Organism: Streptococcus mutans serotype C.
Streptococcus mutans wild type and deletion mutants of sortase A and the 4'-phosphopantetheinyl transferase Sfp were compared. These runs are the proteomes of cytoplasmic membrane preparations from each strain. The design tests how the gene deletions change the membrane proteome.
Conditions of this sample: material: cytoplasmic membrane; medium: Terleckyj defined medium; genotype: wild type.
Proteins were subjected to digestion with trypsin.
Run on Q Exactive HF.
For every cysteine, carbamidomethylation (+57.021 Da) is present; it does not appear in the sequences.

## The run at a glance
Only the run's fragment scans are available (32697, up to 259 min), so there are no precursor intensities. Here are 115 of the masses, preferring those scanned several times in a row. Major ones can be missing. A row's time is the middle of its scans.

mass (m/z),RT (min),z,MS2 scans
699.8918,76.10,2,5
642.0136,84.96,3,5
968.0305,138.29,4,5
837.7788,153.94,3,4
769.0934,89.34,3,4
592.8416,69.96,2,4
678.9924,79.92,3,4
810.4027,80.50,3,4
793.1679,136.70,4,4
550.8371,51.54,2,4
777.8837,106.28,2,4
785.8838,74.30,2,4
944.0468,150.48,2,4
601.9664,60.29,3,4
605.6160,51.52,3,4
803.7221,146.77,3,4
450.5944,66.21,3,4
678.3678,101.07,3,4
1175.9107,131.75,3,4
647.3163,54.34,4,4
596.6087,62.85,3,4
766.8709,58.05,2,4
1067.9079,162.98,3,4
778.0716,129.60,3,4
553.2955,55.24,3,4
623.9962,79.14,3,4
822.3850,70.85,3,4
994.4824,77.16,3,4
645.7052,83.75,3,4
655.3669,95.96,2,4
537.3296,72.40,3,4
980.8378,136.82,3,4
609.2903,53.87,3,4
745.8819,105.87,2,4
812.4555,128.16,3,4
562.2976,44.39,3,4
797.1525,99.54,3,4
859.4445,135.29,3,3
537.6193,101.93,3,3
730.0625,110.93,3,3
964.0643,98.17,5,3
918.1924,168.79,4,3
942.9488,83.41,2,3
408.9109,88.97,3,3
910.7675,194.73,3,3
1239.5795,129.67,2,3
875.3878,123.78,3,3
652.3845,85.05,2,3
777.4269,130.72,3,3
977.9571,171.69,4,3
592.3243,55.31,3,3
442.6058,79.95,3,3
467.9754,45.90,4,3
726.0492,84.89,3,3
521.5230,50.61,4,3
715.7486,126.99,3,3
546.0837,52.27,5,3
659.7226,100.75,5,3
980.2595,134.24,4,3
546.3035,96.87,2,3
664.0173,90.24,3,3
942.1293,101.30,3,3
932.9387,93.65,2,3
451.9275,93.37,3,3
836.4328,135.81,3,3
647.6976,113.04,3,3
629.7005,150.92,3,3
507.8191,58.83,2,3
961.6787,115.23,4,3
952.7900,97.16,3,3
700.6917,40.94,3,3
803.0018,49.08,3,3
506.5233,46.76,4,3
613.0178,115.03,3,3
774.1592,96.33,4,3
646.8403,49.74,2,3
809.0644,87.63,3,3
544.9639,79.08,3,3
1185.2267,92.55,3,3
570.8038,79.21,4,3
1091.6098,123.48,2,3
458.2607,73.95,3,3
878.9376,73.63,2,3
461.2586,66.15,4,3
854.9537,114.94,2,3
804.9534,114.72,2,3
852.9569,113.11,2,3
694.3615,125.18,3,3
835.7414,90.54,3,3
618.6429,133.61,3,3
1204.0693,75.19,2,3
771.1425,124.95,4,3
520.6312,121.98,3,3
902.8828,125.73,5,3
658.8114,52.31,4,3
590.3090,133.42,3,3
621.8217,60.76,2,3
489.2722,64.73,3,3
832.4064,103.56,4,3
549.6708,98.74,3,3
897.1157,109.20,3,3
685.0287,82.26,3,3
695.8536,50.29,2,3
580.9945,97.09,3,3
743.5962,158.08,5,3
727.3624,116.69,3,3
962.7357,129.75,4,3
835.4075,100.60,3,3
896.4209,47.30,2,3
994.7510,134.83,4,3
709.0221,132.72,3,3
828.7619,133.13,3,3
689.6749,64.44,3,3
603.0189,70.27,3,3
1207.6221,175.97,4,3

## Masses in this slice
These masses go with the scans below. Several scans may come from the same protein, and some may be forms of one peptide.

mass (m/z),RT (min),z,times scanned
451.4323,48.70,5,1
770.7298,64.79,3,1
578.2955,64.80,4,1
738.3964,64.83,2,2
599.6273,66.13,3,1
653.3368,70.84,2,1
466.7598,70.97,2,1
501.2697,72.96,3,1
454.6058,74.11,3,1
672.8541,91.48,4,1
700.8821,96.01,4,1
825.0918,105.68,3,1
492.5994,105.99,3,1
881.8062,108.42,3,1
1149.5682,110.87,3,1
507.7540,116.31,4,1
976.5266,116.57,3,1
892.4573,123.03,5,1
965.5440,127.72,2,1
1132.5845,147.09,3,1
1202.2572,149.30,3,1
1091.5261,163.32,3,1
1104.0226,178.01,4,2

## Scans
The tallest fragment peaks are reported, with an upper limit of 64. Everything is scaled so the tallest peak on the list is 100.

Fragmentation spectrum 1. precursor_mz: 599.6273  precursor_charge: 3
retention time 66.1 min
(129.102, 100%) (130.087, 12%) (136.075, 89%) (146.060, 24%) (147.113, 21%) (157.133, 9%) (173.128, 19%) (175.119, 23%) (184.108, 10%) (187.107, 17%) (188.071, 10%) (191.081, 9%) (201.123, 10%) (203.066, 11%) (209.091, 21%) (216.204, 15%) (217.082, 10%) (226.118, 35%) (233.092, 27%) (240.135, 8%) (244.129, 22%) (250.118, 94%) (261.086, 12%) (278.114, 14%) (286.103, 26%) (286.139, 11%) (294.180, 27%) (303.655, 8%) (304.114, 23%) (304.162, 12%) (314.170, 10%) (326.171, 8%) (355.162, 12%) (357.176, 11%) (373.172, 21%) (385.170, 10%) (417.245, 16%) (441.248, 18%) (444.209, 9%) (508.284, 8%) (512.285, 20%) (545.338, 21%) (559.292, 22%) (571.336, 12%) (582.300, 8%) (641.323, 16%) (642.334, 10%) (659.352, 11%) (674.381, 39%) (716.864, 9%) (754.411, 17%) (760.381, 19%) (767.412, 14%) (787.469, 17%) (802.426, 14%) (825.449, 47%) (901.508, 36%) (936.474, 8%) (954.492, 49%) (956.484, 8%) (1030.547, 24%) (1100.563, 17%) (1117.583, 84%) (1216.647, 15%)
ID: NYSDTVSENIEKLER
Certainty: high
Alternatives: none
Assigned peaks: y1+ = 175.119; y2+ = 304.162; y3+ = 417.245; y4+ = 545.338; y5+ = 674.381; y6+ = 787.469; y7+ = 901.508; y8+ = 1030.547; y9+ = 1117.583; y9++ = 559.292; y10+ = 1216.647; y11++ = 659.352; y12++ = 716.864; y13++ = 760.381; b2+ = 278.114; y9-NH3+ = 1100.563; b2-NH3+ = 261.086; a2+ = 250.118; internal-TV-CO = 173.128; internal-VS = 187.107; internal-TV = 201.123; internal-SD = 203.066; internal-DT = 217.082; internal-SDT-H2O = 286.103; internal-SDT = 304.114; internal-ENI = 357.176; internal-SENI = 444.209; immonium Y = 136.075

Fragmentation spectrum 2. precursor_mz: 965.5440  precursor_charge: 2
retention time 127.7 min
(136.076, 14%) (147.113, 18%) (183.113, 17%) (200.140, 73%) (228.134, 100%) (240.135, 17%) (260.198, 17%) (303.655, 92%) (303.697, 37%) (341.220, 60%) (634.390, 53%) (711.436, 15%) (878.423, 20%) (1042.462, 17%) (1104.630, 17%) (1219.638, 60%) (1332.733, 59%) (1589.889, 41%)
ID: NLIEKIDDEIIGGFIIK
Certainty: high
Alternatives: none
Assigned peaks: y1+ = 147.113; y2+ = 260.198; y6+ = 634.390; y10+ = 1104.630; y11+ = 1219.638; y12+ = 1332.733; y14+ = 1589.889; b2+ = 228.134; b3+ = 341.220; b6+ = 711.436; a2+ = 200.140

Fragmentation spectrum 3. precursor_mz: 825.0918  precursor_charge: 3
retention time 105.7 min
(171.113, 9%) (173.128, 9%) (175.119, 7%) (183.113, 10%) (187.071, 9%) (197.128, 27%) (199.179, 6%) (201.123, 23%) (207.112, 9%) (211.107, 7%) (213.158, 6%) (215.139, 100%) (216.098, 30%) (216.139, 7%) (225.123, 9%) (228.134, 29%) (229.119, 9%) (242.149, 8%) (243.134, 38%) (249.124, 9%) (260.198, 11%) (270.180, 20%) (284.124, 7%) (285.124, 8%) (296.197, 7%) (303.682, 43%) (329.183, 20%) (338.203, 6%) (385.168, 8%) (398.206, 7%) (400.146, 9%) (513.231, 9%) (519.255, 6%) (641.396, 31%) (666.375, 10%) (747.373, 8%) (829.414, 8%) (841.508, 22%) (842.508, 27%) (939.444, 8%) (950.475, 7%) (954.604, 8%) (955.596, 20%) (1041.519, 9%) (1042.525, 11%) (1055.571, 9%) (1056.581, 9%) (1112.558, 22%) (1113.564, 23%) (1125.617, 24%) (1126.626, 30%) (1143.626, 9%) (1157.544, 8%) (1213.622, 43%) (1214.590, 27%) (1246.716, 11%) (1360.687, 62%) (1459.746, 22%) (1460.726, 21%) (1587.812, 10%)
ID: ELLDSQSIQVFTANNFKDYIK
Certainty: fairly high
Alternatives: none
Assigned peaks: y2+ = 260.198; y5+ = 666.375; y8+ = 1041.519; y9+ = 1112.558; y10+ = 1213.622; y11+ = 1360.687; y12+ = 1459.746; y13+ = 1587.812; b2+ = 243.134; b10+ = 1113.564; b2-H2O+ = 225.123; b3-H2O+ = 338.203; a2+ = 215.139; internal-QSI = 329.183; y8+ isotope = 1042.525

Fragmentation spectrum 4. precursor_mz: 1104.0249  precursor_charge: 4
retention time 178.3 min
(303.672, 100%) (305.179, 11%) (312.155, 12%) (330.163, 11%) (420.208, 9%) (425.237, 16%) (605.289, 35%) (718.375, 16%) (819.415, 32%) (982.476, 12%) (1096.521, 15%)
ID: EVTLLTVEQDIDDGVTEFEVEFTKDATEYNYTINADTGK
Certainty: low
Alternatives: none
Assigned peaks: y3+ = 305.179; y4+ = 420.208; y6+ = 605.289; y7+ = 718.375; y8+ = 819.415; y9+ = 982.476; y10+ = 1096.521; b3+ = 330.163; b3-H2O+ = 312.155; b4-H2O+ = 425.237

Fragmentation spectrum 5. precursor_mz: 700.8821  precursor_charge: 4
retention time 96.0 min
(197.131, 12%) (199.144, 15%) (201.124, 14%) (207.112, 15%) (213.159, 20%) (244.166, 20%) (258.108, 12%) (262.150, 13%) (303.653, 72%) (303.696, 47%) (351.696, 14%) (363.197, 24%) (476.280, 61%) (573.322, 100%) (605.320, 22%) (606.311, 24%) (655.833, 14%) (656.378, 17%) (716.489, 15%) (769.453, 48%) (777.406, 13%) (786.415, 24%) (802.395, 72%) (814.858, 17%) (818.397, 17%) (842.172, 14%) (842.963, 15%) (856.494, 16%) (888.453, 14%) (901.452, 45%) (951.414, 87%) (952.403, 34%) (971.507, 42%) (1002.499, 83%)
ID: RLGVTELSDKEITELITVNDPDTLK via the M+1 peak
Certainty: fairly high
Alternatives: none
Assigned peaks: y4+ = 476.280; y5+ = 573.322; y7+ = 802.395; y8+ = 901.452; y9+ = 1002.499; b6+ = 656.378; b7+ = 769.453; b8+ = 856.494; b9+ = 971.507; b14++ = 786.415; b15++ = 842.963; b11-NH3++ = 606.311; b14-H2O++ = 777.406; internal-VT = 201.124

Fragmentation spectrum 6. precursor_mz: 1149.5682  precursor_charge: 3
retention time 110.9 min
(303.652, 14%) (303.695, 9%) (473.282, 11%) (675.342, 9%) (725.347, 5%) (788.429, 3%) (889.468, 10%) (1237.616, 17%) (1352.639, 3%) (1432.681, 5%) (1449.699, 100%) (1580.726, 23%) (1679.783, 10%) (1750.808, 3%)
ID: TKLGQTNVADGTLSYFAVMPDSNFTISDNLAR
Certainty: fairly high
Alternatives: none
Assigned peaks: y4+ = 473.282; y6+ = 675.342; y7+ = 788.429; y8+ = 889.468; y11+ = 1237.616; y12+ = 1352.639; y13+ = 1449.699; y13++ = 725.347; y14+ = 1580.726; y15+ = 1679.783; y16+ = 1750.808; y13-NH3+ = 1432.681

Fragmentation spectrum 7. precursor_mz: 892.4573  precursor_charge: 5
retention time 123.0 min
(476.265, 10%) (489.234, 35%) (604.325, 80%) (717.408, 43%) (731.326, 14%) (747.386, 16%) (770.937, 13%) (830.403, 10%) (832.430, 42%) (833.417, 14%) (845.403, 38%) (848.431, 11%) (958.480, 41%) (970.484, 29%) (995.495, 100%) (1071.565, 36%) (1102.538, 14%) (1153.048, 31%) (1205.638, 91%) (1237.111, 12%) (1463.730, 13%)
ID: unassigned

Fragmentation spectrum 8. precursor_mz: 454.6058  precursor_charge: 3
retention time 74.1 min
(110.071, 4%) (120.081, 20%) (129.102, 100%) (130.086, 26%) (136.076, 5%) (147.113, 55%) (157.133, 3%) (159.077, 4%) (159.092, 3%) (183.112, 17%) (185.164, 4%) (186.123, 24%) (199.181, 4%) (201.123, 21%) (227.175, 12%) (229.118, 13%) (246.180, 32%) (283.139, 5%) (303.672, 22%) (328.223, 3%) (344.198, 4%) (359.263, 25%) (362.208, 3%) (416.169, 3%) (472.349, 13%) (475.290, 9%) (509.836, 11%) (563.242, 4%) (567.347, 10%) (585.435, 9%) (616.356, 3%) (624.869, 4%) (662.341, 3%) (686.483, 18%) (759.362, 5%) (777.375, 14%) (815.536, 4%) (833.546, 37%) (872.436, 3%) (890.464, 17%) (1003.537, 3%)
ID: LDDGKFTLILVK
Certainty: high
Alternatives: none
Assigned peaks: y1+ = 147.113; y2+ = 246.180; y3+ = 359.263; y4+ = 472.349; y5+ = 585.435; y6+ = 686.483; y7+ = 833.546; y9++ = 509.836; y10++ = 567.347; y11++ = 624.869; b2+ = 229.118; b7+ = 777.375; b8+ = 890.464; b9+ = 1003.537; y1-H2O+ = 129.102; y1-NH3+ = 130.086; y7-H2O+ = 815.536; y11-NH3++ = 616.356; b7-H2O+ = 759.362; b8-H2O+ = 872.436; a2+ = 201.123; internal-GK = 186.123; internal-LI-CO = 199.181; internal-LI = 227.175; internal-TLI = 328.223; internal-FTL-H2O = 344.198; internal-FTL = 362.208; internal-FTLI = 475.290; immonium F = 120.081

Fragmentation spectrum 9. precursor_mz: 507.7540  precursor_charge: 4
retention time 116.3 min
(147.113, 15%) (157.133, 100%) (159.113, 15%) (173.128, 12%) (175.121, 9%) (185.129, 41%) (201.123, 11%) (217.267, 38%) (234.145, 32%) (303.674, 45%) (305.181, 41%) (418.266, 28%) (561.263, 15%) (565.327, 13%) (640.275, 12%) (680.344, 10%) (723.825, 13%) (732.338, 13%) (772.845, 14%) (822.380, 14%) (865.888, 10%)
ID: AILSVLDDQQVQDFLASK with a calcium ion in place of two protons (+37.947 Da); the site is not settled
Certainty: fairly high
Alternatives: none
Assigned peaks: y1+ = 147.113; y2+ = 234.145; y3+ = 305.181; y4+ = 418.266; y5+ = 565.327; y13++ = 772.845; y14++ = 822.380; y15++ = 865.888; b2+ = 185.129; y4-NH3++ = 201.123; a2+ = 157.133

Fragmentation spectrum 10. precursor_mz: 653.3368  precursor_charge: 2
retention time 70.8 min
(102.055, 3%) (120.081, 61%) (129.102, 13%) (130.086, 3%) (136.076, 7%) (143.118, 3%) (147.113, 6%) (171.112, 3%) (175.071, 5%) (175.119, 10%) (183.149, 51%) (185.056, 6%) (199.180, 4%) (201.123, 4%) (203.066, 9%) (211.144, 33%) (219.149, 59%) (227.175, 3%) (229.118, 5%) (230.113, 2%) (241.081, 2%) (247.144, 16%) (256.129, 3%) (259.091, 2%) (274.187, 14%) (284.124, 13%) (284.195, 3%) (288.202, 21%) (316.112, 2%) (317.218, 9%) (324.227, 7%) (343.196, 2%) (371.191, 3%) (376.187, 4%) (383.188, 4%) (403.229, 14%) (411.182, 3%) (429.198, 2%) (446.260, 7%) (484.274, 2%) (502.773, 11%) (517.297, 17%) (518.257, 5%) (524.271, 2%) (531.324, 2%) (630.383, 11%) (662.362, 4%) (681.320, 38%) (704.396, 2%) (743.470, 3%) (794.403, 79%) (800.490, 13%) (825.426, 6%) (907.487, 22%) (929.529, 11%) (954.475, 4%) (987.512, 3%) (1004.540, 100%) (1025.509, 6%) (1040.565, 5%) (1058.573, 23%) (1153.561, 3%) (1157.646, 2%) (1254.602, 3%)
ID: DSVPIIYDEVR
Certainty: high
Alternatives: none
Assigned peaks: y1+ = 175.119; y2+ = 274.187; y3+ = 403.229; y4+ = 518.257; y5+ = 681.320; y6+ = 794.403; y7+ = 907.487; y8+ = 1004.540; y8++ = 502.773; b2+ = 203.066; y8-NH3+ = 987.512; b2-H2O+ = 185.056; b3-H2O+ = 284.124; a2+ = 175.071; internal-PI-CO = 183.149; internal-II-CO = 199.180; internal-EV-CO = 201.123; internal-PI = 211.144; internal-II = 227.175; internal-EV = 229.118; internal-PII = 324.227; immonium E = 102.055; immonium Y = 136.076

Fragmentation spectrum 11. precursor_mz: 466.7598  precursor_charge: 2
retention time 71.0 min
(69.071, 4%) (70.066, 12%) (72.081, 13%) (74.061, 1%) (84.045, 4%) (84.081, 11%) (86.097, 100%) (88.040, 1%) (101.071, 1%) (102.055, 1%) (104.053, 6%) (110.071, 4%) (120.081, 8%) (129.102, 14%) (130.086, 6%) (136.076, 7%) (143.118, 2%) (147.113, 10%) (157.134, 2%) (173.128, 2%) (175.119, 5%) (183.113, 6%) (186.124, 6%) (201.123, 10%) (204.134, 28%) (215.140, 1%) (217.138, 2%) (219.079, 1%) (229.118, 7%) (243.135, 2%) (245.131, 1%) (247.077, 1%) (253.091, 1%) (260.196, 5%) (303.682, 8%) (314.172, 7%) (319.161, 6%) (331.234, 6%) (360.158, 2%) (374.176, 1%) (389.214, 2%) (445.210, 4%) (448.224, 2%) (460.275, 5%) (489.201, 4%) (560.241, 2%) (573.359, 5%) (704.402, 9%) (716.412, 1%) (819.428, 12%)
ID: IDMLEALK
Certainty: fairly high
Alternatives: none
Assigned peaks: y1+ = 147.113; y2+ = 260.196; y3+ = 331.234; y4+ = 460.275; y5+ = 573.359; y6+ = 704.402; y7+ = 819.428; b2+ = 229.118; b3+ = 360.158; y1-H2O+ = 129.102; y1-NH3+ = 130.086; a2+ = 201.123; internal-LE-CO = 215.140; internal-ML-CO = 217.138; internal-LE = 243.135; internal-ML = 245.131; internal-LEA = 314.172; internal-MLE = 374.176; internal-MLEA = 445.210; internal-DMLE = 489.201; immonium E-H2O = 84.045; immonium K-NH3 = 84.081; immonium L/I = 86.097; immonium D = 88.040; immonium E = 102.055; immonium M = 104.053

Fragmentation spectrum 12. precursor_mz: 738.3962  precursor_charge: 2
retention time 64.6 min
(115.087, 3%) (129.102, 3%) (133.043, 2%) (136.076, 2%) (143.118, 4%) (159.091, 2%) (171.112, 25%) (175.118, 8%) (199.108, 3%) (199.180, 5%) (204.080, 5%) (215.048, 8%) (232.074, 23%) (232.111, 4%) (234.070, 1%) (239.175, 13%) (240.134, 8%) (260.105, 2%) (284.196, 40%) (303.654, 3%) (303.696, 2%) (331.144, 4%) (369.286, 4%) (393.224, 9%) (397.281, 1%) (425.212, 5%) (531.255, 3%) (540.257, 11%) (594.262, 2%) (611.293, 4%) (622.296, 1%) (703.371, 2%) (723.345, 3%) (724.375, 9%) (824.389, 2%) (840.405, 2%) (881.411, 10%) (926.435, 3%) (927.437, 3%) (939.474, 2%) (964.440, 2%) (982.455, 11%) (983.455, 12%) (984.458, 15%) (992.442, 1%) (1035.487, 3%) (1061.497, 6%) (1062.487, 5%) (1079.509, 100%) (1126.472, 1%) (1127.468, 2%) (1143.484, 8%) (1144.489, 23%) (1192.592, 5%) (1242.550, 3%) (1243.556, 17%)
ID: VAIIPTGTTNDFAR
Certainty: high
Alternatives: none
Assigned peaks: y1+ = 175.118; y3+ = 393.224; y5+ = 622.296; y6+ = 723.345; y7+ = 824.389; y8+ = 881.411; y9+ = 982.455; y10+ = 1079.509; y10++ = 540.257; y11+ = 1192.592; b2+ = 171.112; b3+ = 284.196; b4+ = 397.281; y9-H2O+ = 964.440; y10-H2O+ = 1061.497; y10-NH3+ = 1062.487; y10-H2O++ = 531.255; a2+ = 143.118; a4+ = 369.286; internal-PT = 199.108
Probably mixed in: ACVCGSDLWSYR (2+, m/z 737.31): b2+ = 232.074; b3+ = 331.144; y3+ = 425.212; y4+ = 611.293; y5+ = 724.375; y7+ = 926.435; y8+ = 983.455; y9+ = 1143.484; y10+ = 1242.550

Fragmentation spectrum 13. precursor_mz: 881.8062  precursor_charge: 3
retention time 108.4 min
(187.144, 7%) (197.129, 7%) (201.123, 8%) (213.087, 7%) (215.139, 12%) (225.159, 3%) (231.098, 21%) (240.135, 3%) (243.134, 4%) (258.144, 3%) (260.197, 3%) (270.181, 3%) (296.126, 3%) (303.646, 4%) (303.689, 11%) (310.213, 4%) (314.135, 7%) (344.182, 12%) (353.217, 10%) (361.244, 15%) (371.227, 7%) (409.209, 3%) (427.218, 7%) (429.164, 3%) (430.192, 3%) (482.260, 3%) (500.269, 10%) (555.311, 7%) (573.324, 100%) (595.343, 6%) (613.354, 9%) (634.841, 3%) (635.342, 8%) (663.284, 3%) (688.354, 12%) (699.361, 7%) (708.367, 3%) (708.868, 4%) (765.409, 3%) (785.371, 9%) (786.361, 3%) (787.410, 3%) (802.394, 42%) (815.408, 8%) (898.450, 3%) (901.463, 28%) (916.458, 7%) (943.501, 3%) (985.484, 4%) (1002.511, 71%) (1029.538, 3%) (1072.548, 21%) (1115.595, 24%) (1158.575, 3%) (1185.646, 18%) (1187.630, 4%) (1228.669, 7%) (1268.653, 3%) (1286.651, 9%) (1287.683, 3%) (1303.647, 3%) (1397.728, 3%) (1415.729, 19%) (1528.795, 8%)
ID: LGVTELSDKEITELITVNDPDTLK
Certainty: high
Alternatives: none
Assigned peaks: y2+ = 260.197; y3+ = 361.244; y5+ = 573.324; y6+ = 688.354; y7+ = 802.394; y8+ = 901.463; y9+ = 1002.511; y10+ = 1115.595; y11+ = 1228.669; y21++ = 1187.630; b3+ = 270.181; b4+ = 371.227; b5+ = 500.269; b6+ = 613.354; b8+ = 815.408; b9+ = 943.501; b10+ = 1072.548; b11+ = 1185.646; b13+ = 1415.729; b13++ = 708.367; b14+ = 1528.795; y5-H2O+ = 555.311; y7-NH3+ = 785.371; y9-NH3+ = 985.484; b4-H2O+ = 353.217; b5-H2O+ = 482.260; b6-H2O+ = 595.343; b12-H2O++ = 634.841; b12-NH3++ = 635.342; b13-H2O+ = 1397.728; b13-H2O++ = 699.361; internal-IT-CO = 187.144; internal-IT-H2O = 197.129; internal-VT = 201.123; internal-DP = 213.087; internal-IT = 215.139; internal-TE = 231.098; internal-KE-H2O = 240.135; internal-EL = 243.134; internal-KE = 258.144; internal-PDT-H2O = 296.126; internal-PDT = 314.135; internal-TEL = 344.182; internal-PDTL = 427.218; internal-DPDT = 429.164; internal-TVND = 430.192; b13++ isotope = 708.868

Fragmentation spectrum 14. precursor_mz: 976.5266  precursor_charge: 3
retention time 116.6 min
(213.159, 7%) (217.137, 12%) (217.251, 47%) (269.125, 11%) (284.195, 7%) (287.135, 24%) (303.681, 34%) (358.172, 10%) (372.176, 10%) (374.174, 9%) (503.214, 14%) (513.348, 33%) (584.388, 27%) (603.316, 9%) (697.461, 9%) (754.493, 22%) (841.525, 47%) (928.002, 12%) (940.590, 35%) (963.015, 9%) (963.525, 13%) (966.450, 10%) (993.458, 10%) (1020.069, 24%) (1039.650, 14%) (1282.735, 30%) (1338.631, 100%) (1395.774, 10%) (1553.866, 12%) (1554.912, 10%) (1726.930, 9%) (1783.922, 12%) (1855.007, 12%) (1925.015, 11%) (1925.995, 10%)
ID: ASQAGFDLVIAAGGDGTIN(deam)EVVSGIAPLKR
Certainty: very low
Alternatives: ASQAGFDLVIAAGGDGTINEVVSGIAPLKR via the M+1 peak [very low]
The extra dalton could be deamidation or an isotope peak.
Assigned peaks (first sequence): y4+ = 513.348; y5+ = 584.388; y6+ = 697.461; y7+ = 754.493; y8+ = 841.525; y9+ = 940.590; y10+ = 1039.650; y15+ = 1554.912; y17+ = 1726.930; y18+ = 1783.922; y19+ = 1855.007; y19++ = 928.002; y20+ = 1925.995; y20++ = 963.525; y21++ = 1020.069; b3+ = 287.135; b4+ = 358.172; b3-H2O+ = 269.125; internal-LV = 213.159; internal-VIA = 284.195

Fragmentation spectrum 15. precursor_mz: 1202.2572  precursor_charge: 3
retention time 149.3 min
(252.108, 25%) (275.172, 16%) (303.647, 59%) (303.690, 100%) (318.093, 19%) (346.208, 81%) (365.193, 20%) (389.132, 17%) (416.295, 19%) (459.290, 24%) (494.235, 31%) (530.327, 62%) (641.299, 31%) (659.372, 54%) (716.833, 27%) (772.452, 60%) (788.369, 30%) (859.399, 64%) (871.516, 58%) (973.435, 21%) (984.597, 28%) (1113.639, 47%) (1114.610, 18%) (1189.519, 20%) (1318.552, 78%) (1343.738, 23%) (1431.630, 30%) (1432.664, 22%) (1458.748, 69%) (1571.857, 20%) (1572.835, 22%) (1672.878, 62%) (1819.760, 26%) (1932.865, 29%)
ID: NHIEFFANTDEISDDAITLDTEELVLEAIAQK
Certainty: high
Alternatives: none
Assigned peaks: y2+ = 275.172; y3+ = 346.208; y4+ = 459.290; y5+ = 530.327; y6+ = 659.372; y7+ = 772.452; y8+ = 871.516; y9+ = 984.597; y10+ = 1113.639; y12+ = 1343.738; y13+ = 1458.748; y14+ = 1571.857; y15+ = 1672.878; b2+ = 252.108; b3+ = 365.193; b4+ = 494.235; b5+ = 641.299; b6+ = 788.369; b7+ = 859.399; b8+ = 973.435; b10+ = 1189.519; b11+ = 1318.552; b12+ = 1431.630; b16+ = 1819.760; b17+ = 1932.865; internal-SDD = 318.093

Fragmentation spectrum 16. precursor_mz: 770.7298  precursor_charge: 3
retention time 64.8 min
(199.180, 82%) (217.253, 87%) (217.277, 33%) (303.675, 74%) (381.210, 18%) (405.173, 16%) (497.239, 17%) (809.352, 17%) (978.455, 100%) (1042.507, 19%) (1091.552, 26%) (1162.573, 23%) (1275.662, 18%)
ID: IIKNDANHELAIGYETFYAK
Certainty: fairly high
Alternatives: none
Assigned peaks: y3+ = 381.210; y8+ = 978.455; y9+ = 1091.552; y10+ = 1162.573; y11+ = 1275.662; y18++ = 1042.507; a2+ = 199.180

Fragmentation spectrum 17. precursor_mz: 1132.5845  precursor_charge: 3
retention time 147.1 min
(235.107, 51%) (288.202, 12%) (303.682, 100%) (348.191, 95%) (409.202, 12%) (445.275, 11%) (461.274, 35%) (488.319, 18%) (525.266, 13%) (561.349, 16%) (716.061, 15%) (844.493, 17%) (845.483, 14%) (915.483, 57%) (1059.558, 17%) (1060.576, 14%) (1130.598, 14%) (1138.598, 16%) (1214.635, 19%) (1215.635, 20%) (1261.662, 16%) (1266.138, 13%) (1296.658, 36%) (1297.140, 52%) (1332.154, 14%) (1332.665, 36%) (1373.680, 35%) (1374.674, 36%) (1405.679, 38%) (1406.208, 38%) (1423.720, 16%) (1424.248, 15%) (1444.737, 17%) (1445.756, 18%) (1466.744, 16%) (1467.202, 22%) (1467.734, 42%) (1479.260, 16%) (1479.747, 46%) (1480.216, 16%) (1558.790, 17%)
ID: unassigned

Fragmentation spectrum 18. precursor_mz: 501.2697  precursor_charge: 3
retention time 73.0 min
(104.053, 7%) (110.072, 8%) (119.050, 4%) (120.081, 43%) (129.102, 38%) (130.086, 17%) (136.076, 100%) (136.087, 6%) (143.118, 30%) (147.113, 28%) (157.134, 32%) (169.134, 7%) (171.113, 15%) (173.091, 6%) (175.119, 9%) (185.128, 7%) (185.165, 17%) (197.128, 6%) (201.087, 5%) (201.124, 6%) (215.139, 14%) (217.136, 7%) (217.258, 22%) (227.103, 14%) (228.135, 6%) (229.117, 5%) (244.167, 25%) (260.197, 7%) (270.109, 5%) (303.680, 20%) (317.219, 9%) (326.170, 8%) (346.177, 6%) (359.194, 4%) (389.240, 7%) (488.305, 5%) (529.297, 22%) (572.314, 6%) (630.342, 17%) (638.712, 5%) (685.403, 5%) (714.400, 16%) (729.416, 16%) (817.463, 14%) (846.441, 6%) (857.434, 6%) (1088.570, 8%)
ID: AEMTVQIVTPDGLK
Certainty: high
Alternatives: none
Assigned peaks: y1+ = 147.113; y2+ = 260.197; y3+ = 317.219; y5+ = 529.297; y6+ = 630.342; y7+ = 729.416; b2+ = 201.087; y1-H2O+ = 129.102; y1-NH3+ = 130.086; a2+ = 173.091; immonium M = 104.053

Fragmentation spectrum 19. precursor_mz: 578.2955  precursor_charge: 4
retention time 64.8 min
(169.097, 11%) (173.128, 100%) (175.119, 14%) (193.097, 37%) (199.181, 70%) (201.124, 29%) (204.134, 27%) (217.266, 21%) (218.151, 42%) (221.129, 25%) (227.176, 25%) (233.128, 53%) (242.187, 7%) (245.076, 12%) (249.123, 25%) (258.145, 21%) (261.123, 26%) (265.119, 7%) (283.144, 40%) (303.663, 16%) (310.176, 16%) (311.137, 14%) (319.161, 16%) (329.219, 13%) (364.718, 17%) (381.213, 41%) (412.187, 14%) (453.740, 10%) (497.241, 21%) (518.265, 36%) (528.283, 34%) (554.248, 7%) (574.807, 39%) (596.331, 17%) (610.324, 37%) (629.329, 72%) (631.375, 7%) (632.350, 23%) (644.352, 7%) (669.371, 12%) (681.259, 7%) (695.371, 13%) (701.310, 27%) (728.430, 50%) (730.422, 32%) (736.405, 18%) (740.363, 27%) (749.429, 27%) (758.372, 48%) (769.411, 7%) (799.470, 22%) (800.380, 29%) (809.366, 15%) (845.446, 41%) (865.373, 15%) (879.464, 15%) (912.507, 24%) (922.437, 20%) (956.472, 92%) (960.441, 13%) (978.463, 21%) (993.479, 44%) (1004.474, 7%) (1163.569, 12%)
ID: IIKNDANHELAIGYETFYAK
Certainty: fairly high
Alternatives: none
Assigned peaks: y2+ = 218.151; y3+ = 381.213; y4+ = 528.283; y5+ = 629.329; y6+ = 758.372; y8+ = 978.463; b2+ = 227.176; b8++ = 453.740; b9++ = 518.265; b10++ = 574.807; b11++ = 610.324; b13++ = 695.371; y2-NH3+ = 201.124; y6-H2O+ = 740.363; y8-H2O+ = 960.441; a2+ = 199.181; internal-TFY = 412.187

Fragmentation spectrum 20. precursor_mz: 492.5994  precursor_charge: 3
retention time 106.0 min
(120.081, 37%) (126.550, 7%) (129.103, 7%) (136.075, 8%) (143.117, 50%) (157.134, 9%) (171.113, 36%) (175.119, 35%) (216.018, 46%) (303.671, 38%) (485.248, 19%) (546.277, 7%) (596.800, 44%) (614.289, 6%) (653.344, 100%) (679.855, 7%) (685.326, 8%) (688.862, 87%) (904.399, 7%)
ID: VAIIPTGTTNDFAR
Certainty: fairly high
Alternatives: none
Assigned peaks: y1+ = 175.119; y11++ = 596.800; y12++ = 653.344; y13++ = 688.862; b2+ = 171.113; y13-H2O++ = 679.855; a2+ = 143.117; immonium F = 120.081

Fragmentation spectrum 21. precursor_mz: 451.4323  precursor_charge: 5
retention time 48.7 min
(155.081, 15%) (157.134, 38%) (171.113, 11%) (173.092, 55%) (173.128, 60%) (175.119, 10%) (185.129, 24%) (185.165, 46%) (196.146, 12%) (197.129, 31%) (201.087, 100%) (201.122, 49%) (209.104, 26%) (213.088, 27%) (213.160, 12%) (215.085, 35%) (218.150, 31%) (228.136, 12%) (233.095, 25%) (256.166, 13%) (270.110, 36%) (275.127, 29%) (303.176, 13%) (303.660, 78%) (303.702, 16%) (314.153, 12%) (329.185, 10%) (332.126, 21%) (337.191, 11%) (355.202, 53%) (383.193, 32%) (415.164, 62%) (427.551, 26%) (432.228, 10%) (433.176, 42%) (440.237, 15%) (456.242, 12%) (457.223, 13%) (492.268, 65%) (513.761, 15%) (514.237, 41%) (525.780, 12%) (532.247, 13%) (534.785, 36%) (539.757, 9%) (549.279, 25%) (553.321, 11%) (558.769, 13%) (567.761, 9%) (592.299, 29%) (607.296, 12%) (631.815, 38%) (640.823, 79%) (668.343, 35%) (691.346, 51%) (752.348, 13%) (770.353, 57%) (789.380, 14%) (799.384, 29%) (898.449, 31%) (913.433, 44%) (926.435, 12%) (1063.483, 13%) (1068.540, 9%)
ID: AEMTVQIVTPDGLKYDHHAK
Certainty: high
Alternatives: none
Assigned peaks: y2+ = 218.150; y3+ = 355.202; y4+ = 492.268; y5+ = 607.296; y6+ = 770.353; y7+ = 898.449; y9++ = 534.785; y10++ = 592.299; y11++ = 640.823; y11+++ = 427.551; y12++ = 691.346; b2+ = 201.087; b3+ = 332.126; b4+ = 433.176; b5+ = 532.247; y2-NH3+ = 201.122; y6-H2O+ = 752.348; y9-H2O++ = 525.780; y11-H2O++ = 631.815; b4-H2O+ = 415.164; b5-H2O+ = 514.237; a2+ = 173.092; internal-GL = 171.113; internal-IV-CO = 185.165; internal-HA = 209.104; internal-PD = 213.088; internal-IV = 213.160; internal-MT-H2O = 215.085; internal-VQ = 228.136; internal-MT = 233.095; internal-PDG = 270.110; internal-HH = 275.127; internal-TVQ = 329.185; internal-PDGL = 383.193

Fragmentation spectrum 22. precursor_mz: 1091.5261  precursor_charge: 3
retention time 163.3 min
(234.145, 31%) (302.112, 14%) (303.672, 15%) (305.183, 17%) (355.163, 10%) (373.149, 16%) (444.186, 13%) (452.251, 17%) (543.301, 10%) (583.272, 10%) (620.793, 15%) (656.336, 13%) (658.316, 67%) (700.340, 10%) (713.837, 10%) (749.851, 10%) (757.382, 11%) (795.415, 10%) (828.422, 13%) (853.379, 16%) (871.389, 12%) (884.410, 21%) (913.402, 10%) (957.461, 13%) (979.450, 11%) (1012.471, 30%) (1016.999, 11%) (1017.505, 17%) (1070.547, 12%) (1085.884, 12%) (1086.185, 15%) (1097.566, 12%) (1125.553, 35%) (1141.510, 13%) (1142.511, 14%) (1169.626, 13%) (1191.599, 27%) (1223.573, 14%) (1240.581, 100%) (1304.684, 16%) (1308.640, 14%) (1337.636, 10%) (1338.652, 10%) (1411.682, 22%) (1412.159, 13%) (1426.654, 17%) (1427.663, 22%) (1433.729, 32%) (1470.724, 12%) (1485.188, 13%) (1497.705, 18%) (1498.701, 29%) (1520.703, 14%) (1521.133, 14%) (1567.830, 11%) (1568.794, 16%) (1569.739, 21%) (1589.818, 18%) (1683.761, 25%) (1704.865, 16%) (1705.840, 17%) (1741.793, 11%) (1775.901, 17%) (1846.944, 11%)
ID: none found

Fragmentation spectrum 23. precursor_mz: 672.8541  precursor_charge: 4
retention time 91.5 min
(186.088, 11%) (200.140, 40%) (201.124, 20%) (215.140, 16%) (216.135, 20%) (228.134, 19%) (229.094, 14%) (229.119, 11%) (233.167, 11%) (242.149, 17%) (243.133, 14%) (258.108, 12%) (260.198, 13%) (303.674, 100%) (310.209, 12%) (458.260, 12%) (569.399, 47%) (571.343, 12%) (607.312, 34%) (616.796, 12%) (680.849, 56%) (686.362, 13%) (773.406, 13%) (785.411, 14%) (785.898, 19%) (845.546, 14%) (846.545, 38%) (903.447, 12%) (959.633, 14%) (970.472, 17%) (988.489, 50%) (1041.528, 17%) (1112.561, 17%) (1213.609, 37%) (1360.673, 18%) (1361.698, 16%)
Relative to scan 3, the neutral mass is about 215.13 Da heavier. Shared peaks include that scan's y2+, y8+, y9+, y10+ and y11+. Shifted by that mass: that scan's b2+ to 458.260 (b4+ here).
ID: SKELLDSQSIQVFTANNFKDYIK
Certainty: high
Alternatives: none
Assigned peaks: y2+ = 260.198; y8+ = 1041.528; y9+ = 1112.561; y10+ = 1213.609; y10++ = 607.312; y11+ = 1360.673; y11++ = 680.849; b2+ = 216.135; b4+ = 458.260; b5+ = 571.343; b6+ = 686.362; b7+ = 773.406; b9+ = 988.489; y13-H2O++ = 785.411; y13-NH3++ = 785.898; b9-H2O+ = 970.472; internal-AN = 186.088; internal-QV-CO = 200.140; internal-SI = 201.124; internal-EL-CO = 215.140; internal-QV = 228.134; internal-NN = 229.094; internal-LD = 229.119; internal-IQ = 242.149; internal-EL = 243.133

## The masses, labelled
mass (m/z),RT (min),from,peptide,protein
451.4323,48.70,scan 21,AEMTVQIVTPDGLKYDHHAK,atpC
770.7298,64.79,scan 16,IIKNDANHELAIGYETFYAK,ABC transporter permease (A0AAX1K216)
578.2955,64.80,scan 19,IIKNDANHELAIGYETFYAK,ABC transporter permease (A0AAX1K216)
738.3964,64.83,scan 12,VAIIPTGTTNDFAR,Diacylglycerol kinase (A0AAX1K3L6)
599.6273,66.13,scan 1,NYSDTVSENIEKLER,ABC transporter permease (A0AAX1K216)
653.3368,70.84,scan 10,DSVPIIYDEVR,atpH
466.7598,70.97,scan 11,IDMLEALK,ABC transporter permease (A0AAX1K216)
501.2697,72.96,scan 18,AEMTVQIVTPDGLK,atpC
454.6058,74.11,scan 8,LDDGKFTLILVK,Diacylglycerol kinase (A0AAX1K3L6)
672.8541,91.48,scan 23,SKELLDSQSIQVFTANNFKDYIK,ABC transporter permease (A0AAX1K216)
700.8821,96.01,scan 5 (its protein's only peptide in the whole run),RLGVTELSDKEITELITVNDPDTLK via the M+1 peak,CitMHS family transporter (A0AAX1K4B4) (rests on one peptide)
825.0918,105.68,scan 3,ELLDSQSIQVFTANNFKDYIK,ABC transporter permease (A0AAX1K216)
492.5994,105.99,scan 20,VAIIPTGTTNDFAR,Diacylglycerol kinase (A0AAX1K3L6)
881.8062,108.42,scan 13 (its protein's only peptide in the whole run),LGVTELSDKEITELITVNDPDTLK,CitMHS family transporter (A0AAX1K4B4) (rests on one peptide)
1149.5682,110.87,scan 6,TKLGQTNVADGTLSYFAVMPDSNFTISDNLAR,ABC transporter permease (A0AAX1K216)
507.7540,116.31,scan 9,"AILSVLDDQQVQDFLASK plus a calcium ion in place of two protons (+37.947 Da), site not determined",atpH
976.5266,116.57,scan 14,ASQAGFDLVIAAGGDGTIN(deam)EVVSGIAPLKR (only a guess),"Diacylglycerol kinase (A0AAX1K3L6), if the peptide is right"
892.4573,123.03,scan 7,unlabelled,-
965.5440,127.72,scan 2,NLIEKIDDEIIGGFIIK,atpH
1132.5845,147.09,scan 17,unlabelled,-
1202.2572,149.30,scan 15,NHIEFFANTDEISDDAITLDTEELVLEAIAQK,Diacylglycerol kinase (A0AAX1K3L6)
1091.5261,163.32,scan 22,unlabelled,-
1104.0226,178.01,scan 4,EVTLLTVEQDIDDGVTEFEVEFTKDATEYNYTINADTGK (uncertain),"PepSY domain-containing protein (A0AAX1K148), if the peptide is right"

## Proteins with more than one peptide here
- Scans 1, 3, 6, 11, 16, 19 and 23: 6 peptides of ABC transporter permease (IGS65_008980, A0AAX1K216). These scans cover residues 166-197, 212-226, 579-621 and 860-867 of its 870 residues.
- Scans 2, 9 and 10: 3 peptides of ATP synthase subunit delta (atpH, P95786). These scans cover residues 24-52 and 140-156 of its 178 residues.
- Scans 5 and 13: 2 peptides of CitMHS family transporter (IGS65_003165, A0AAX1K4B4). These scans cover residues 227-251 of its 467 residues.
- Scans 8, 12, 15 and 20: 3 peptides of Diacylglycerol kinase (IGS65_001005, A0AAX1K3L6). These scans cover residues 91-104, 220-231 and 298-329 of its 347 residues. Scan 14 may belong here too.
- Scans 18 and 21: 2 peptides of ATP synthase epsilon chain (atpC, P95790). These scans cover residues 2-21 of its 138 residues.